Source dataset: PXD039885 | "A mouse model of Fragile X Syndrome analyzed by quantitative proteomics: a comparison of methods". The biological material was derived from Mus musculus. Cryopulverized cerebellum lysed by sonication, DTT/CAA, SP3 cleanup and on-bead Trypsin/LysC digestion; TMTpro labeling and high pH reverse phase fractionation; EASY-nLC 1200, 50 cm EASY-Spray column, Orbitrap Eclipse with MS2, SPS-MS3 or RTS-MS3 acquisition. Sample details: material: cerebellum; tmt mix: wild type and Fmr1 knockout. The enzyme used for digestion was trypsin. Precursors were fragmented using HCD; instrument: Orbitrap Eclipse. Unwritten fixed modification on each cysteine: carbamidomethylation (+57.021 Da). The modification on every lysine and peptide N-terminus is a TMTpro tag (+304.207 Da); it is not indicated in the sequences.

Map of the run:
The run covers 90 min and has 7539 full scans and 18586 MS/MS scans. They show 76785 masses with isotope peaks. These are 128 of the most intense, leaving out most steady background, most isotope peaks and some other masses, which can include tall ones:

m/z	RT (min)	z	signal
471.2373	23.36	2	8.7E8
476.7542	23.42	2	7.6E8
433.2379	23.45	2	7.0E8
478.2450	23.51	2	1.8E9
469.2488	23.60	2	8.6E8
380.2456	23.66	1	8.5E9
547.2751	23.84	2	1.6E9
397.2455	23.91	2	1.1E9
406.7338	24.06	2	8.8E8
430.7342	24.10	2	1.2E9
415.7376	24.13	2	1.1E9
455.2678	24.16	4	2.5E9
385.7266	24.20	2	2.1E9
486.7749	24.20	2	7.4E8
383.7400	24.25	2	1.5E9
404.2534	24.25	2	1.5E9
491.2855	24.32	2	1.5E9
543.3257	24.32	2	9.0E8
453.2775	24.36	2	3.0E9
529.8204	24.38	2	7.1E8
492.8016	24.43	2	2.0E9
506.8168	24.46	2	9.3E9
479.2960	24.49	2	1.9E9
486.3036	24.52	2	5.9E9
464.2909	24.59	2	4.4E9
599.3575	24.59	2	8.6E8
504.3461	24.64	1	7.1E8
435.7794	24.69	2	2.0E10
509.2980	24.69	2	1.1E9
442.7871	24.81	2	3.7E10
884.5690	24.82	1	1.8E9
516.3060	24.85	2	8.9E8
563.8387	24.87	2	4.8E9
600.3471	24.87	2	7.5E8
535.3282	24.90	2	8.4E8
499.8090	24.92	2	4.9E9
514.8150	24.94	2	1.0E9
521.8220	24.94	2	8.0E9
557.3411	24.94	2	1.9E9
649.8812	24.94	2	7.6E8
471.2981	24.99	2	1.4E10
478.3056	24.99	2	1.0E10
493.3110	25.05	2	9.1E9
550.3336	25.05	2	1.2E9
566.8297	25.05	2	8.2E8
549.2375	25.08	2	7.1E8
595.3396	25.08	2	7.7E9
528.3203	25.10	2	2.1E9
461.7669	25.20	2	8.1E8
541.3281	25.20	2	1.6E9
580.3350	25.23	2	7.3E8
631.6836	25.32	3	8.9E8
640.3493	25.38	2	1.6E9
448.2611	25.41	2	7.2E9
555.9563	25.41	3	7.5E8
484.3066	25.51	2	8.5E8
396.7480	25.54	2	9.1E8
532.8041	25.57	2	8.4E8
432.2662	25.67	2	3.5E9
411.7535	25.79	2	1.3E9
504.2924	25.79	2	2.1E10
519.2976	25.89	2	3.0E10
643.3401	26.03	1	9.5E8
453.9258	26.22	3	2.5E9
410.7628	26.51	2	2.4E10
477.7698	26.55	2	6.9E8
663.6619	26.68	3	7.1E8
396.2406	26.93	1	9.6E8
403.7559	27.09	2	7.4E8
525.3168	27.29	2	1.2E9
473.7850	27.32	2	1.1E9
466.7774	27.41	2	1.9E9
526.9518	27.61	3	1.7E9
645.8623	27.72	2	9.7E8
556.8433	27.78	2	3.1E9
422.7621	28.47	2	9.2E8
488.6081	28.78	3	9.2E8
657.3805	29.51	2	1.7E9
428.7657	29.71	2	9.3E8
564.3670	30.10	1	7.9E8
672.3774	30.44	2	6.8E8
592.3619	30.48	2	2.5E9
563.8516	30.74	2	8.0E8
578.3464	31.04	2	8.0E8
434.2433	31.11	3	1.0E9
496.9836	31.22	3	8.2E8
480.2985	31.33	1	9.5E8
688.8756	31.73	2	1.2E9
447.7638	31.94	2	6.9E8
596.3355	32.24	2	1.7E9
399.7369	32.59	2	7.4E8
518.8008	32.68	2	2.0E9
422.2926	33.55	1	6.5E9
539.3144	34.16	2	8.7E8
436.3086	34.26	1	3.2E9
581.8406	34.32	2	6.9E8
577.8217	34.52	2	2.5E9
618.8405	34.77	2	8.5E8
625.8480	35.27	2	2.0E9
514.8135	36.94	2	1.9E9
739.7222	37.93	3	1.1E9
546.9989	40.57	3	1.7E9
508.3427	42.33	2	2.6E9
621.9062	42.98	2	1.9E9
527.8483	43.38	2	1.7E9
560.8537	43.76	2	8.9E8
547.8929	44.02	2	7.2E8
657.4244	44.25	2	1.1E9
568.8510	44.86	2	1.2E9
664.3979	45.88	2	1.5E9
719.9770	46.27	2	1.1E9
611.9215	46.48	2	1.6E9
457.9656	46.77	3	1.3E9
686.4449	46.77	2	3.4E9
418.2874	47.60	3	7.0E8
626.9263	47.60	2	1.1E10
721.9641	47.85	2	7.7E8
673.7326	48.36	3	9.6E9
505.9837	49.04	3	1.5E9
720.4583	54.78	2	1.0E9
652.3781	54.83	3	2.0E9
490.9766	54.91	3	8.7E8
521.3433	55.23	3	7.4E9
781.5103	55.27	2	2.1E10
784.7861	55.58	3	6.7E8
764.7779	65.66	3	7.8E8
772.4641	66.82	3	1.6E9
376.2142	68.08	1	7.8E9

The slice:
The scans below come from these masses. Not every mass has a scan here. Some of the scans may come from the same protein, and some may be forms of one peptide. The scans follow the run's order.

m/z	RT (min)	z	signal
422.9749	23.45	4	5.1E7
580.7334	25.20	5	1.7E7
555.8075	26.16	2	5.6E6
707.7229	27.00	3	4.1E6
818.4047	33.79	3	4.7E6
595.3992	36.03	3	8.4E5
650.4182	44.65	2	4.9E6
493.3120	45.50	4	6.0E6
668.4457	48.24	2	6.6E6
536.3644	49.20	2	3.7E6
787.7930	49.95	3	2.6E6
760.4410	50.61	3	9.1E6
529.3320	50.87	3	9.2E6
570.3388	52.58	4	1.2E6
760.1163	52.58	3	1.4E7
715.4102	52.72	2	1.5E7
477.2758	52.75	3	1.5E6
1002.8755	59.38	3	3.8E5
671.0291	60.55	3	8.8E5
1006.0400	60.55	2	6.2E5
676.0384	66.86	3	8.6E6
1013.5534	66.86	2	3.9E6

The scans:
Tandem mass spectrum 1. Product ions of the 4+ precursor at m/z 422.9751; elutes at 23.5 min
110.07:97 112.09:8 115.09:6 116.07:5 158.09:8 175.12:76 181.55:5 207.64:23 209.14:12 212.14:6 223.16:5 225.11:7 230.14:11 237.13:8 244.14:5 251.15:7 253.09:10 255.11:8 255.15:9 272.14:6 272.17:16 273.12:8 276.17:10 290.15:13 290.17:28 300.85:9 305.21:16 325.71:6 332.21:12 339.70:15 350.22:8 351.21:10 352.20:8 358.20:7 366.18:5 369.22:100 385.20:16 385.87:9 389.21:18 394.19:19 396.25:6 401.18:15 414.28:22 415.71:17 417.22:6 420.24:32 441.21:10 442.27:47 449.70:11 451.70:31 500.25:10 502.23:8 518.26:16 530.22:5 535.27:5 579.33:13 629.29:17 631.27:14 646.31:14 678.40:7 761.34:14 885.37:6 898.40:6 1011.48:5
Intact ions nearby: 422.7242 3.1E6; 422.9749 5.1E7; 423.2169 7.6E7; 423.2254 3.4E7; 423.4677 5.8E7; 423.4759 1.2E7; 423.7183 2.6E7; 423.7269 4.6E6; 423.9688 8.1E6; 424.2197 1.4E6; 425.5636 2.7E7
Peptide: HHVLHDQEVDR - 99%
Labelled peaks: 175.12 [y1+] | 290.15 [y2+] | 389.21 [y3+] | 518.26 [y4+] | 646.31 [y5+] | 761.34 [y6+] | 898.40 [y7+] | 449.70 [y7++] | 1011.48 [y8+] | 442.27 [b1+] | 579.33 [b2+] | 290.17 [b2++] | 678.40 [b3+] | 339.70 [b3++] | 396.25 [b4++] | 158.09 [y1-NH3+] | 272.14 [y2-H2O+] | 273.12 [y2-NH3+] | 500.25 [y4-H2O+] | 629.29 [y5-NH3+] | 414.28 [a1+] | 209.14 [internal-HV-CO] | 223.16 [internal-LH-CO] | 237.13 [internal-HV] | 251.15 [internal-LH] | 253.09 [internal-HD] | 350.22 [internal-HVL] | 366.18 [internal-LHD] | 110.07 [H immonium] | 112.09 [R-NH3 immonium] | 305.21 [intact tag]

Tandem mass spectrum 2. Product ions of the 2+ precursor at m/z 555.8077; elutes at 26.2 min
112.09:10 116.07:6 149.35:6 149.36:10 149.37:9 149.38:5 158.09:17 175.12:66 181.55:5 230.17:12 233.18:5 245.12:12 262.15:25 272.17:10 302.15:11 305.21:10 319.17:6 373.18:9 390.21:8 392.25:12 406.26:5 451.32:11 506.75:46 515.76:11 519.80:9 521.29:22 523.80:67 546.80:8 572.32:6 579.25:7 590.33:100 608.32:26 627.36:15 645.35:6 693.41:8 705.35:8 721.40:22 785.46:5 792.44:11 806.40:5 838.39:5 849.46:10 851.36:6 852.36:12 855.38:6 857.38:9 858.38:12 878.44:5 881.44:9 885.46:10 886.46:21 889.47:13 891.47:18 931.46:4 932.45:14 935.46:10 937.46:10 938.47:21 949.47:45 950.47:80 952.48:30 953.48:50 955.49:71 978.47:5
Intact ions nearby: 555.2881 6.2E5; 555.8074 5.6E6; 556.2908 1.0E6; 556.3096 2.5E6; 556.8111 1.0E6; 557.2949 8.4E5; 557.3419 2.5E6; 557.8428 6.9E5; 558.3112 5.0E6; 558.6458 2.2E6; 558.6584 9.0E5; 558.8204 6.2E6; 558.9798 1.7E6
Peptide: TDSLAGSR - 99%
Labelled peaks: 175.12 [y1+] | 262.15 [y2+] | 319.17 [y3+] | 390.21 [y4+] | 590.33 [y6+] | 705.35 [y7+] | 406.26 [b1+] | 521.29 [b2+] | 608.32 [b3+] | 721.40 [b4+] | 792.44 [b5+] | 849.46 [b6+] | 158.09 [y1-NH3+] | 245.12 [y2-NH3+] | 302.15 [y3-NH3+] | 373.18 [y4-NH3+] | 572.32 [y6-H2O+] | 693.41 [a4+] | 546.80 [p-H2O++] | 112.09 [R-NH3 immonium] | 305.21 [intact tag]

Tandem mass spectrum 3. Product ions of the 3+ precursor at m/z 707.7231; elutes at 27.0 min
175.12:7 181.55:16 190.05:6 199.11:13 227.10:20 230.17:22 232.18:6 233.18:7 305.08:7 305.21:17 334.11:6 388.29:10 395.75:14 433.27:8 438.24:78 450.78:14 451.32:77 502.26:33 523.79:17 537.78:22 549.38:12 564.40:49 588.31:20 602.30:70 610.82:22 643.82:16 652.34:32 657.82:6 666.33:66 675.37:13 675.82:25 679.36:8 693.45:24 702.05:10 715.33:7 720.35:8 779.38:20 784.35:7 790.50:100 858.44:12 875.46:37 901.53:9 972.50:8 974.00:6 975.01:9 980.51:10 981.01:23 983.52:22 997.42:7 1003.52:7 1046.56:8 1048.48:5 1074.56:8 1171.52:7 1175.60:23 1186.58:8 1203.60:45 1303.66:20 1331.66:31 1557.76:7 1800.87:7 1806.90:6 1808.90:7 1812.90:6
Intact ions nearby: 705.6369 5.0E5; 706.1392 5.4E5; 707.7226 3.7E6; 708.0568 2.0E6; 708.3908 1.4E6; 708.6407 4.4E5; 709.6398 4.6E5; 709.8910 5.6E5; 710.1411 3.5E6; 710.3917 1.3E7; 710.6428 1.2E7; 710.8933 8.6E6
Peptide: RQNGDQAEQPELK - 99%
Labelled peaks: 451.32 [y1+] | 564.40 [y2+] | 693.45 [y3+] | 790.50 [y4+] | 395.75 [y4++] | 875.46 [b5+] | 438.24 [b5++] | 1003.52 [b6+] | 502.26 [b6++] | 1074.56 [b7+] | 537.78 [b7++] | 1203.60 [b8+] | 602.30 [b8++] | 1331.66 [b9+] | 666.33 [b9++] | 1557.76 [b11+] | 779.38 [b11++] | 901.53 [y5-NH3+] | 450.78 [y5-H2O++] | 858.44 [b5-NH3+] | 1186.58 [b8-NH3+] | 657.82 [b9-NH3++] | 1046.56 [a7+] | 1175.60 [a8+] | 1303.66 [a9+] | 702.05 [p-NH3+++] | 199.11 [internal-PE-CO] | 227.10 [internal-PE] | 305.21 [intact tag]

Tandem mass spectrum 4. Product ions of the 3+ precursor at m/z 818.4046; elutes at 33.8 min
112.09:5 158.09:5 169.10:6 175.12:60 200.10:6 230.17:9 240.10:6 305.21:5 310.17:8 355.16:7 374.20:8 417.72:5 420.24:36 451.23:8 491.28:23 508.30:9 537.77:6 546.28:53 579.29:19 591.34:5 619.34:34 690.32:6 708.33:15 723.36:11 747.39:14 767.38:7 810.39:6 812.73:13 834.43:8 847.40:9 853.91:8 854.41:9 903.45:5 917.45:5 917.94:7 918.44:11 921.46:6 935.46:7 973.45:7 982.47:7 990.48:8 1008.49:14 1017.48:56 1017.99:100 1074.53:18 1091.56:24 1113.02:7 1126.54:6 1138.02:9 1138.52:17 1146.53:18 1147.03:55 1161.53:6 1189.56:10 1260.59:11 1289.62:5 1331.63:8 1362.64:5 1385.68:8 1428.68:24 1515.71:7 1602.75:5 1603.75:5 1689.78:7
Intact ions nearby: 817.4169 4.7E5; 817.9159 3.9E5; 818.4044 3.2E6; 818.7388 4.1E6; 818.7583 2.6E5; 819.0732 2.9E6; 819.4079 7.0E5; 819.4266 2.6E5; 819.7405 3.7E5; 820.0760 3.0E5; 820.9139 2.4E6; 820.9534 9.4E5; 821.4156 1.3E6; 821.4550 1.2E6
Peptide: DAQQSSSPAADNLREQFER - 99%
Labelled peaks: 175.12 [y1+] | 451.23 [y3+] | 579.29 [y4+] | 708.33 [y5+] | 1091.56 [y8+] | 546.28 [y8++] | 723.36 [y12++] | 810.39 [y14++] | 853.91 [y15++] | 917.94 [y16++] | 1017.48 [y18++] | 420.24 [b1+] | 491.28 [b2+] | 619.34 [b3+] | 747.39 [b4+] | 834.43 [b5+] | 921.46 [b6+] | 1008.49 [b7+] | 1362.64 [b11+] | 158.09 [y1-NH3+] | 690.32 [y5-H2O+] | 847.40 [y6-NH3+] | 1074.53 [y8-NH3+] | 537.77 [y8-NH3++] | 1189.56 [y9-NH3+] | 1260.59 [y10-NH3+] | 1331.63 [y11-NH3+] | 1428.68 [y12-NH3+] | 1515.71 [y13-NH3+] | 1602.75 [y14-NH3+] | 1689.78 [y15-NH3+] | 973.45 [y17-NH3++] | 903.45 [b6-H2O+] | 990.48 [b7-H2O+] | 591.34 [a3+] | 812.73 [p-NH3+++] | 169.10 [internal-PA] | 200.10 [internal-AQ] | 355.16 [internal-PAAD] | 112.09 [R-NH3 immonium] | 305.21 [intact tag] | 854.41 [y15++ isotope] | 918.44 [y16++ isotope] | 1017.99 [y18++ isotope] | 1603.75 [y14-NH3+ isotope]

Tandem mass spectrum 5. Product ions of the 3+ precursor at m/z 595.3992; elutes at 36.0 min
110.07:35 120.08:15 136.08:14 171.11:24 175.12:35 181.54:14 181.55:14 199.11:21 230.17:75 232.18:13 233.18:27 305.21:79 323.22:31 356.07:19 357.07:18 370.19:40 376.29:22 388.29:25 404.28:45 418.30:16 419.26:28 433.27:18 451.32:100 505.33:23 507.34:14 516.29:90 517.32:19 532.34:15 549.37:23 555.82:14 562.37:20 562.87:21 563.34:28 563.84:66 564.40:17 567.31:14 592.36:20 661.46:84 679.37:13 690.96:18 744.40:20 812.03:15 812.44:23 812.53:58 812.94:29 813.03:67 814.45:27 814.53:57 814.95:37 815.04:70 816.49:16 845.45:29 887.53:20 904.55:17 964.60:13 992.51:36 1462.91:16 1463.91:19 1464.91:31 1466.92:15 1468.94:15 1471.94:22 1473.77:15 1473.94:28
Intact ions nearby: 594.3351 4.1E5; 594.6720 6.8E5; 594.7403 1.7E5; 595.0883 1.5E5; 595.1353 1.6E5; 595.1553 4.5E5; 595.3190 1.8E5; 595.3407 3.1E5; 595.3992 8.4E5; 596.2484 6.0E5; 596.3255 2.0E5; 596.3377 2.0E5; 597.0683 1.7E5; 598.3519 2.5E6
Peptide: VTSVKPLK - 99%
Labelled peaks: 451.32 [y1+] | 564.40 [y2+] | 661.46 [y3+] | 690.96 [y7++] | 404.28 [b1+] | 505.33 [b2+] | 592.36 [b3+] | 562.37 [b5++] | 376.29 [a1+] | 305.21 [intact tag] | 562.87 [b5++ isotope]

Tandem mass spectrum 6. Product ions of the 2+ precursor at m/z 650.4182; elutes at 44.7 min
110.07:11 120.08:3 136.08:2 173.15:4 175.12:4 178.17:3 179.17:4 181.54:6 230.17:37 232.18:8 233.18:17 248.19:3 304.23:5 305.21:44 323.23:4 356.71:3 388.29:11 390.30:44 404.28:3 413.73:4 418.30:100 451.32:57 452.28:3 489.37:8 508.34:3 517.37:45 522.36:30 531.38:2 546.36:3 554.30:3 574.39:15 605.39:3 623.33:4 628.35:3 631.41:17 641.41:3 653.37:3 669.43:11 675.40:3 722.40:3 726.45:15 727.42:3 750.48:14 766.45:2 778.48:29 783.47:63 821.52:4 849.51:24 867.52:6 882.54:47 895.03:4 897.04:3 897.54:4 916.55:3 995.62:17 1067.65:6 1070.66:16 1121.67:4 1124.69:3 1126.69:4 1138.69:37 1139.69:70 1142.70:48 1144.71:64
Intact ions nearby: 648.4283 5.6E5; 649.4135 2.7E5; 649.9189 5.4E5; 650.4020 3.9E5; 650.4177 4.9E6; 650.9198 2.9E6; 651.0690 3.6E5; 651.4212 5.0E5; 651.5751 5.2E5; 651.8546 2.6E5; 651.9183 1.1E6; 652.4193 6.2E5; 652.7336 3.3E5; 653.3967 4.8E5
Peptide: LVGGFAK - 99%
Labelled peaks: 451.32 [y1+] | 522.36 [y2+] | 669.43 [y3+] | 726.45 [y4+] | 783.47 [y5+] | 882.54 [y6+] | 418.30 [b1+] | 517.37 [b2+] | 574.39 [b3+] | 631.41 [b4+] | 778.48 [b5+] | 849.51 [b6+] | 390.30 [a1+] | 489.37 [a2+] | 750.48 [a5+] | 821.52 [a6+] | 641.41 [p-H2O++] | 120.08 [F immonium] | 305.21 [intact tag]

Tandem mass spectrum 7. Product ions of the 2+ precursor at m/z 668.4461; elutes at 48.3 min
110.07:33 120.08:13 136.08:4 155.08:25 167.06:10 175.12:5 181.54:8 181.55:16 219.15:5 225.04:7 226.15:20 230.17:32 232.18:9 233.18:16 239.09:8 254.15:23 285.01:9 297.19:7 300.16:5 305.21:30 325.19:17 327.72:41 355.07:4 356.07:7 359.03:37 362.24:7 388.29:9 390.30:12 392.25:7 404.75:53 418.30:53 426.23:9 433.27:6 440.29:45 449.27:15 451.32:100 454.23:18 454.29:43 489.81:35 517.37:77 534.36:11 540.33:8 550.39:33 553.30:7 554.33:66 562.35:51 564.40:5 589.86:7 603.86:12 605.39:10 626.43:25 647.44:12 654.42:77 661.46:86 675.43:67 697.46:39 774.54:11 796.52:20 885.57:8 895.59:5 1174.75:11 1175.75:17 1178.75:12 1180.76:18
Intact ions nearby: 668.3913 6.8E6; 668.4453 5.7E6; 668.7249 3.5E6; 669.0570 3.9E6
Peptide: GSLLPLK - 95%
Labelled peaks: 451.32 [y1+] | 564.40 [y2+] | 661.46 [y3+] | 774.54 [y4+] | 362.24 [b1+] | 449.27 [b2+] | 562.35 [b3+] | 675.43 [b4+] | 885.57 [b6+] | 534.36 [a3+] | 647.44 [a4+] | 305.21 [intact tag]
Another precursor seems to contribute: LVHPGVAEVVFVK (3+), giving 517.37 [b2+] | 550.39 [y2+] | 654.42 [b3+] | 697.46 [y3+] | 796.52 [y4+] | 895.59 [y5+]

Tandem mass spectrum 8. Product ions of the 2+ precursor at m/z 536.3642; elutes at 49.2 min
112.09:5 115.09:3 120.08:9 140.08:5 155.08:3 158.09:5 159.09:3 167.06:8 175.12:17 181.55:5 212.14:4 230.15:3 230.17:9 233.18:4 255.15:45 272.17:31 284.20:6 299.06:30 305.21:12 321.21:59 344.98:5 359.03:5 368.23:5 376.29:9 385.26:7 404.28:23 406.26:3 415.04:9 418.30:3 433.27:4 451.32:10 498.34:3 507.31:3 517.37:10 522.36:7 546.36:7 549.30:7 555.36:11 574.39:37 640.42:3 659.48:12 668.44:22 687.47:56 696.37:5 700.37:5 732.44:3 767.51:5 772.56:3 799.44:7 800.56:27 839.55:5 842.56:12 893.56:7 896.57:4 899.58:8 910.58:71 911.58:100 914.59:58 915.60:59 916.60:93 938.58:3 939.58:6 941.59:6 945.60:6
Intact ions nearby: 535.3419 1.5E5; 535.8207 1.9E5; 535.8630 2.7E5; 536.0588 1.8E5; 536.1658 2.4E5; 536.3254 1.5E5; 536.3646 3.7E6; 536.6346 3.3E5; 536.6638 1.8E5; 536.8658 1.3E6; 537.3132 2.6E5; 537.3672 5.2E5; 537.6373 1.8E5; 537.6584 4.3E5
Peptide: VAVILPR - 98%
Labelled peaks: 175.12 [y1+] | 272.17 [y2+] | 385.26 [y3+] | 498.34 [y4+] | 668.44 [y6+] | 404.28 [b1+] | 574.39 [b3+] | 687.47 [b4+] | 800.56 [b5+] | 158.09 [y1-NH3+] | 255.15 [y2-NH3+] | 368.23 [y3-NH3+] | 376.29 [a1+] | 659.48 [a4+] | 772.56 [a5+] | 284.20 [internal-AVI] | 112.09 [R-NH3 immonium] | 305.21 [intact tag]

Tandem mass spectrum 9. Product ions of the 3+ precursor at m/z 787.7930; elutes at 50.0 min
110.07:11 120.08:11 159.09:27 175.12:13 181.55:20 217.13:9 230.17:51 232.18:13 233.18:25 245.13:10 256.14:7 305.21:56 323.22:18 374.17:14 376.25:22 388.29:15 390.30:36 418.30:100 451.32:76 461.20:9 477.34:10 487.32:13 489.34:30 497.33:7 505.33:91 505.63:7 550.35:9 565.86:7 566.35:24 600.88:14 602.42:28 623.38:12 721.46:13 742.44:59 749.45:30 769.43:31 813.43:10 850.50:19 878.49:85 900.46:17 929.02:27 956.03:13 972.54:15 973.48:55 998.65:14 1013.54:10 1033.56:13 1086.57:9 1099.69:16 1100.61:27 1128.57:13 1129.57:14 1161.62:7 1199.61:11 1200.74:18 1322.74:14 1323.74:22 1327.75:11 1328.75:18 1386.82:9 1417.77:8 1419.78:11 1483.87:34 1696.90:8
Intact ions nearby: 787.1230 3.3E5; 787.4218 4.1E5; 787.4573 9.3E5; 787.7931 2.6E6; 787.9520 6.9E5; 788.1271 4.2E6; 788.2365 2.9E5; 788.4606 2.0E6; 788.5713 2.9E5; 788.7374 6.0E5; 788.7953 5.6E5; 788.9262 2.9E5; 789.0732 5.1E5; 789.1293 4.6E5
Peptide: LSPFEPWTTKDK - 99%
Labelled peaks: 451.32 [y1+] | 566.35 [y2+] | 998.65 [y3+] | 1099.69 [y4+] | 550.35 [y4++] | 1200.74 [y5+] | 600.88 [y5++] | 1386.82 [y6+] | 1483.87 [y7+] | 742.44 [y7++] | 929.02 [y10++] | 972.54 [y11++] | 418.30 [b1+] | 505.33 [b2+] | 749.45 [b4+] | 878.49 [b5+] | 1161.62 [b7+] | 956.03 [b11++] | 487.32 [b2-H2O+] | 390.30 [a1+] | 477.34 [a2+] | 721.46 [a4+] | 850.50 [a5+] | 217.13 [internal-PF-CO] | 245.13 [internal-PF] | 374.17 [internal-PFE] | 461.20 [internal-SPFE] | 1033.56 [internal-PWTTKD] | 120.08 [F immonium] | 159.09 [W immonium] | 305.21 [intact tag]

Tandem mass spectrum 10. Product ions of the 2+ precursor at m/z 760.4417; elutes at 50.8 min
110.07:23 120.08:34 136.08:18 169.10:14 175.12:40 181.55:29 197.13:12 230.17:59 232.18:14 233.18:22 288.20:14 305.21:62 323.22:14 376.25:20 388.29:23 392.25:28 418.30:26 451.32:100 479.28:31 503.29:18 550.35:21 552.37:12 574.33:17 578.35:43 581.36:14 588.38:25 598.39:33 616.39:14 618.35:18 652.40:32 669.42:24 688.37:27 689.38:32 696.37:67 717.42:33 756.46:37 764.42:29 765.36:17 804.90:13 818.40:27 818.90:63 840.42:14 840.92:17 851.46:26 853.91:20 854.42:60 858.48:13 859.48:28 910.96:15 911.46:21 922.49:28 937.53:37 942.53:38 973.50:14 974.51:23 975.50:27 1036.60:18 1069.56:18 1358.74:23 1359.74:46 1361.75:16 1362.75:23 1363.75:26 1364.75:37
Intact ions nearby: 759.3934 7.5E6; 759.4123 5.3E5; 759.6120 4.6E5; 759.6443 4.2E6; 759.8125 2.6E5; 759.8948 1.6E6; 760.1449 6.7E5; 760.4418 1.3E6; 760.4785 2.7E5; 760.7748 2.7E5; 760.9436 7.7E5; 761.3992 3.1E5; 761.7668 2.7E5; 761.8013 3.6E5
Peptide: SSVWSAFK - 99%
Labelled peaks: 451.32 [y1+] | 598.39 [y2+] | 669.42 [y3+] | 756.46 [y4+] | 942.53 [y5+] | 392.25 [b1+] | 479.28 [b2+] | 578.35 [b3+] | 764.42 [b4+] | 851.46 [b5+] | 922.49 [b6+] | 1069.56 [b7+] | 581.36 [y2-NH3+] | 652.40 [y3-NH3+] | 550.35 [a3+] | 120.08 [F immonium] | 305.21 [intact tag]

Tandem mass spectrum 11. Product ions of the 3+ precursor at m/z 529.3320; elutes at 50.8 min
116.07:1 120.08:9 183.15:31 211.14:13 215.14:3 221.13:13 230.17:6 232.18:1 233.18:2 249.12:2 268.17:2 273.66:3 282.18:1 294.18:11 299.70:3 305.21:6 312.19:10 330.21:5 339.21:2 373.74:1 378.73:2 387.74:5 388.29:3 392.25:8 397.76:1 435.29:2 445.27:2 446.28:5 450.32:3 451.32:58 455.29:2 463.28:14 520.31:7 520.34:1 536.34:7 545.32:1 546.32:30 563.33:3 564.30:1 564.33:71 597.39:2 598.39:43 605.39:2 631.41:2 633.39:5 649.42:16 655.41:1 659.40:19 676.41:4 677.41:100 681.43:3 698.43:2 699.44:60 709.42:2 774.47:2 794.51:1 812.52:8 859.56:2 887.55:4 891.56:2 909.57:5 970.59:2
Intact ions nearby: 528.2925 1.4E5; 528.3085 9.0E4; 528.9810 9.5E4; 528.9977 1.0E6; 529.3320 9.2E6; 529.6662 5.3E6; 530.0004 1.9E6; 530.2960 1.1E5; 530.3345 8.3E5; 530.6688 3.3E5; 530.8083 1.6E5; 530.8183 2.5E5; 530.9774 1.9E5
Peptide: none found

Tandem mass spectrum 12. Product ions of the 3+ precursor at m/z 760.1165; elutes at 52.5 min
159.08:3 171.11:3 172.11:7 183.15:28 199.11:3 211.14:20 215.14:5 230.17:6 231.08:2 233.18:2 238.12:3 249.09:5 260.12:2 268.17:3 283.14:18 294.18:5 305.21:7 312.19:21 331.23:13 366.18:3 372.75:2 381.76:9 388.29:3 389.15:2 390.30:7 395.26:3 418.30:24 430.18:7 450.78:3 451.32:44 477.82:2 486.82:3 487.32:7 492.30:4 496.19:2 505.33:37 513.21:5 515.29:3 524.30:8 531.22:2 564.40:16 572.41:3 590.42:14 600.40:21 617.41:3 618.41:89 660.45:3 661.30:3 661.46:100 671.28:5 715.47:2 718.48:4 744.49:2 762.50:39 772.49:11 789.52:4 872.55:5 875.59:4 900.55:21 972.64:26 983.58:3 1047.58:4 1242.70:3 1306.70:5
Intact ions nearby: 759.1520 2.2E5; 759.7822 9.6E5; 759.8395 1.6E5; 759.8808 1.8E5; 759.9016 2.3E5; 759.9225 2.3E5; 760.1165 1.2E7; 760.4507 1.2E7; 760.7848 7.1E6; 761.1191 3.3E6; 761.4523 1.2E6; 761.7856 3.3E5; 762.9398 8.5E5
Peptide: ISLPGQM[+15.9949]TGTPITPLK - 99%
Labelled peaks: 451.32 [y1+] | 564.40 [y2+] | 661.46 [y3+] | 331.23 [y3++] | 762.50 [y4+] | 381.76 [y4++] | 875.59 [y5+] | 972.64 [y6+] | 486.82 [y6++] | 418.30 [b1+] | 505.33 [b2+] | 618.41 [b3+] | 715.47 [b4+] | 772.49 [b5+] | 900.55 [b6+] | 1047.58 [b7+] | 1306.70 [b10+] | 744.49 [y4-H2O+] | 372.75 [y4-H2O++] | 477.82 [y6-H2O++] | 487.32 [b2-H2O+] | 600.40 [b3-H2O+] | 983.58 [b7-CH4SO+] | 1242.70 [b10-CH4SO+] | 390.30 [a1+] | 590.42 [a3+] | 872.55 [a6+] | 159.08 [internal-TG] | 171.11 [internal-TP-CO] | 183.15 [internal-LP-CO] | 199.11 [internal-TP] | 211.14 [internal-LP] | 215.14 [internal-IT] | 231.08 [internal-M[+15.9949]T-H2O] | 249.09 [internal-M[+15.9949]T] | 260.12 [internal-TGT] | 268.17 [internal-LPG] | 283.14 [internal-PGQ] | 294.18 [internal-TPI-H2O] | 312.19 [internal-TPI] | 430.18 [internal-PGQM[+15.9949]] | 531.22 [internal-PGQM[+15.9949]T] | 305.21 [intact tag]

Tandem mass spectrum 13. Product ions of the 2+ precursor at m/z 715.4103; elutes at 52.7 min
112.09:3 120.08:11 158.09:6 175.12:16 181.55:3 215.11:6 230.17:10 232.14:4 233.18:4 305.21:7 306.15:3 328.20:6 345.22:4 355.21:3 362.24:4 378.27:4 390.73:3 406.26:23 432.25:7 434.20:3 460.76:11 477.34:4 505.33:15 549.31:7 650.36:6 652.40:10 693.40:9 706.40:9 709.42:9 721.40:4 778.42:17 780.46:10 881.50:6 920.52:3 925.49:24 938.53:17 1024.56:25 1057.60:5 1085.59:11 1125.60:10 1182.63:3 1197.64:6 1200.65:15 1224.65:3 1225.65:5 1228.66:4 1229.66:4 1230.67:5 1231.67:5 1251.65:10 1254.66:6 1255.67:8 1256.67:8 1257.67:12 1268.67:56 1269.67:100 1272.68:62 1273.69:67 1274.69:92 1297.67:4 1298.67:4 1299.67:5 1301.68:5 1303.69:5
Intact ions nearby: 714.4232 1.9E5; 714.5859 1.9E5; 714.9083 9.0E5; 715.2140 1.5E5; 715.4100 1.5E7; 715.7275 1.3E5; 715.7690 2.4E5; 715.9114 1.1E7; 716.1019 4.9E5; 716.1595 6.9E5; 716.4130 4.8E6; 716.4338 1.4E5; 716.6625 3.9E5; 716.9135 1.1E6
Peptide: TVFGATGFLGR - 99%
Labelled peaks: 175.12 [y1+] | 232.14 [y2+] | 345.22 [y3+] | 549.31 [y5+] | 650.36 [y6+] | 721.40 [y7+] | 778.42 [y8+] | 925.49 [y9+] | 1024.56 [y10+] | 406.26 [b1+] | 505.33 [b2+] | 652.40 [b3+] | 709.42 [b4+] | 780.46 [b5+] | 881.50 [b6+] | 938.53 [b7+] | 1085.59 [b8+] | 158.09 [y1-NH3+] | 215.11 [y2-NH3+] | 328.20 [y3-NH3+] | 920.52 [b7-H2O+] | 378.27 [a1+] | 477.34 [a2+] | 1057.60 [a8+] | 706.40 [p-H2O++] | 306.15 [internal-TGF] | 112.09 [R-NH3 immonium] | 120.08 [F immonium] | 305.21 [intact tag]

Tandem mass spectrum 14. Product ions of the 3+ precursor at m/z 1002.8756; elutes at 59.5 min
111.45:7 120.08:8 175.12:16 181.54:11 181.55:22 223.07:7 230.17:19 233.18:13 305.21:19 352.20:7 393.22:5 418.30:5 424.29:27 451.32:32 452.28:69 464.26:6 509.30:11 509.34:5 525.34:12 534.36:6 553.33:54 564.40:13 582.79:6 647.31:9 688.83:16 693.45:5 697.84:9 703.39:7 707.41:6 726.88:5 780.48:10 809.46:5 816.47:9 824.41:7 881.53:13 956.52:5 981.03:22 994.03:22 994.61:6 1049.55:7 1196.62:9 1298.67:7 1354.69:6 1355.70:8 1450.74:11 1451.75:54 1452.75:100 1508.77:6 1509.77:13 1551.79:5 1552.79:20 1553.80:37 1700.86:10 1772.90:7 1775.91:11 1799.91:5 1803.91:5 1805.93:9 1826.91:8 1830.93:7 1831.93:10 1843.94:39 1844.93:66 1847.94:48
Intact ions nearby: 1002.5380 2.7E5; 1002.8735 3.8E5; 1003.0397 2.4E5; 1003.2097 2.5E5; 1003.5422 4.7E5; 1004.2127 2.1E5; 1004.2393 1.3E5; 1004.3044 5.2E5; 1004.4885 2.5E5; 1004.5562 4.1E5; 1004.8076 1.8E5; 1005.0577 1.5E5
Peptide: FHNIM[+15.9949]SNETIGTLSFLTSEIK - 99%
Labelled peaks: 451.32 [y1+] | 564.40 [y2+] | 693.45 [y3+] | 780.48 [y4+] | 881.53 [y5+] | 994.61 [y6+] | 452.28 [b1+] | 703.39 [b3+] | 352.20 [b3++] | 816.47 [b4+] | 582.79 [b7++] | 647.31 [b8++] | 697.84 [b9++] | 688.83 [b9-H2O++] | 824.41 [b12-H2O++] | 424.29 [a1+] | 120.08 [F immonium] | 305.21 [intact tag]

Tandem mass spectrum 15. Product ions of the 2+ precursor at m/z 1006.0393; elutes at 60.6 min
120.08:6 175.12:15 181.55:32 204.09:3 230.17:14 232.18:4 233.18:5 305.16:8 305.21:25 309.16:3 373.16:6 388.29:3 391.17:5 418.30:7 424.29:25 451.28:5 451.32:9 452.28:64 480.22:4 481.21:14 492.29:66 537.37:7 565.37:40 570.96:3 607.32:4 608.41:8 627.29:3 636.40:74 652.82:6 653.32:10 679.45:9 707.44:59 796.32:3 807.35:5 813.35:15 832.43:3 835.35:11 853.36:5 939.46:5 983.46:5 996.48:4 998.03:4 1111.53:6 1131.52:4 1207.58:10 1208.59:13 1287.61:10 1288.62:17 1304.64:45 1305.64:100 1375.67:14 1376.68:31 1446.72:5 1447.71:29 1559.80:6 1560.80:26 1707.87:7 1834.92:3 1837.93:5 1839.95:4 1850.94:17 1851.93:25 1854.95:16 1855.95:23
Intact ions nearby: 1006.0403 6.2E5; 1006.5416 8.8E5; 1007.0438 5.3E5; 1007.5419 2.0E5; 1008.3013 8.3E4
Peptide: FLAAPPNGNFADAVFR - 99%
Labelled peaks: 175.12 [y1+] | 492.29 [y4+] | 607.32 [y5+] | 939.46 [y8+] | 996.48 [y9+] | 1207.58 [y11+] | 1304.64 [y12+] | 652.82 [y12++] | 1375.67 [y13+] | 1446.72 [y14+] | 1559.80 [y15+] | 452.28 [b1+] | 565.37 [b2+] | 636.40 [b3+] | 707.44 [b4+] | 305.16 [y2-NH3+] | 1287.61 [y12-NH3+] | 424.29 [a1+] | 537.37 [a2+] | 608.41 [a3+] | 679.45 [a4+] | 309.16 [internal-PPN] | 480.22 [internal-PPNGN] | 627.29 [internal-PPNGNF] | 120.08 [F immonium] | 305.21 [intact tag] | 1208.59 [y11+ isotope]

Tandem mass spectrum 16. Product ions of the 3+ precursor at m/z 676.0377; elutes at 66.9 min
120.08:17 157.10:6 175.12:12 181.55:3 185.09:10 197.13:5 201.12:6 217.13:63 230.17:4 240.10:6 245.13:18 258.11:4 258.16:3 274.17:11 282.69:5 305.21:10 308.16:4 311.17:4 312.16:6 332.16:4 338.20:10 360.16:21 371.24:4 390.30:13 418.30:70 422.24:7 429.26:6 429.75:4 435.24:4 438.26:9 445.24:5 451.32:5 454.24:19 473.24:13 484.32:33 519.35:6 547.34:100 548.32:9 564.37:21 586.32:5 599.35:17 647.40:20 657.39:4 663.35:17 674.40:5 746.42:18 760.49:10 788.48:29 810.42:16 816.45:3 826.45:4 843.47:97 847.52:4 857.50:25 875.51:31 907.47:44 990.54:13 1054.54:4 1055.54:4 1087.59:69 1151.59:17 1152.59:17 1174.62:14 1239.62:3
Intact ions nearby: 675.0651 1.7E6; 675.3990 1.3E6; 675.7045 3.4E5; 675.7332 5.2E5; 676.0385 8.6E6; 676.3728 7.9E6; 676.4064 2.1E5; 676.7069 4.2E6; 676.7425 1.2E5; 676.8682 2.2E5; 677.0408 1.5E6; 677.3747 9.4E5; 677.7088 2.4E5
Peptide: LEQISPFPFDLIM[+15.9949]R - 99%
Labelled peaks: 175.12 [y1+] | 435.24 [y3+] | 548.32 [y4+] | 663.35 [y5+] | 810.42 [y6+] | 907.47 [y7+] | 454.24 [y7++] | 1054.54 [y8+] | 1151.59 [y9+] | 418.30 [b1+] | 547.34 [b2+] | 788.48 [b4+] | 875.51 [b5+] | 258.16 [y2-CH4SO+] | 371.24 [y3-CH4SO+] | 484.32 [y4-CH4SO+] | 599.35 [y5-CH4SO+] | 746.42 [y6-CH4SO+] | 843.47 [y7-CH4SO+] | 422.24 [y7-CH4SO++] | 990.54 [y8-CH4SO+] | 1087.59 [y9-CH4SO+] | 1174.62 [y10-CH4SO+] | 657.39 [b3-H2O+] | 857.50 [b5-H2O+] | 390.30 [a1+] | 519.35 [a2+] | 647.40 [a3+] | 760.49 [a4+] | 847.52 [a5+] | 157.10 [internal-SP-CO] | 185.09 [internal-SP] | 201.12 [internal-IS] | 217.13 [internal-PF-CO] | 240.10 [internal-EQ-H2O] | 245.13 [internal-PF] | 258.11 [internal-EQ] | 332.16 [internal-SPF] | 360.16 [internal-PFD] | 445.24 [internal-ISPF] | 473.24 [internal-PFDL] | 586.32 [internal-PFDLI] | 120.08 [F immonium] | 305.21 [intact tag] | 1055.54 [y8+ isotope] | 1152.59 [y9+ isotope]

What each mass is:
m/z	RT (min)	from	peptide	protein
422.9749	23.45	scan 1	HHVLHDQEVDR	Ogdhl
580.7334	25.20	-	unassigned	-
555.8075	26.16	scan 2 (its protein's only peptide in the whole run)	TDSLAGSR	Atxn1 (rests on one peptide)
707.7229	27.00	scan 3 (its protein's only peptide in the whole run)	RQNGDQAEQPELK	Foxk2 (rests on one peptide)
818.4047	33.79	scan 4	DAQQSSSPAADNLREQFER	Ube4a
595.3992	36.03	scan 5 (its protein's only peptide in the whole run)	VTSVKPLK	Fam110b (rests on one peptide)
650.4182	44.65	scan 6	LVGGFAK	Pggt1b
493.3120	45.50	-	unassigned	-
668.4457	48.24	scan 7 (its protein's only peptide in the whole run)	GSLLPLK	Tjp1 (rests on one peptide)
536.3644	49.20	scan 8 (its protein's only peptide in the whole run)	VAVILPR	Acsm4 (rests on one peptide)
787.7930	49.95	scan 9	LSPFEPWTTKDK	Ndufa9
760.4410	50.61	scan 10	SSVWSAFK	Dnajc13
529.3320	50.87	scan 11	unassigned	-
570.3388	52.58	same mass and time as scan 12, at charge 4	ISLPGQM[+15.9949]TGTPITPLK	Gorasp2
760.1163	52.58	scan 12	ISLPGQM[+15.9949]TGTPITPLK	Gorasp2
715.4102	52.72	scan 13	TVFGATGFLGR	Ndufa9
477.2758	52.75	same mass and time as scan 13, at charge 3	TVFGATGFLGR	Ndufa9
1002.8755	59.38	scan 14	FHNIM[+15.9949]SNETIGTLSFLTSEIK	Ube4a
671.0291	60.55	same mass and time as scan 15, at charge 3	FLAAPPNGNFADAVFR	Dnajc13
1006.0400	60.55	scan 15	FLAAPPNGNFADAVFR	Dnajc13
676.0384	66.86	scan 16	LEQISPFPFDLIM[+15.9949]R	Ogdhl
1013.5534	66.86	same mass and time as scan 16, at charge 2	LEQISPFPFDLIM[+15.9949]R	Ogdhl

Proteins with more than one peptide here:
- Scans 1 and 16: 2 peptides of 2-oxoglutarate dehydrogenase-like, mitochondrial (Ogdhl, E9Q7L0). These scans cover residues 693-703 and 935-948 of its 1029 residues.
- Scans 4 and 14: 2 peptides of Ubiquitin conjugation factor E4 A (Ube4a, E9Q735). These scans cover residues 545-563 and 807-827 of its 1028 residues.
- Scans 9 and 13: 2 peptides of NADH dehydrogenase [ubiquinone] 1 alpha subcomplex subunit 9, mitochondrial (Ndufa9, Q9DC69). These scans cover residues 57-67 and 307-318 of its 377 residues.
- Scans 10 and 15: 2 peptides of DnaJ heat shock protein family (Hsp40) member C13 (Dnajc13, D4AFX7). These scans cover residues 361-376 and 2188-2195 of its 2248 residues.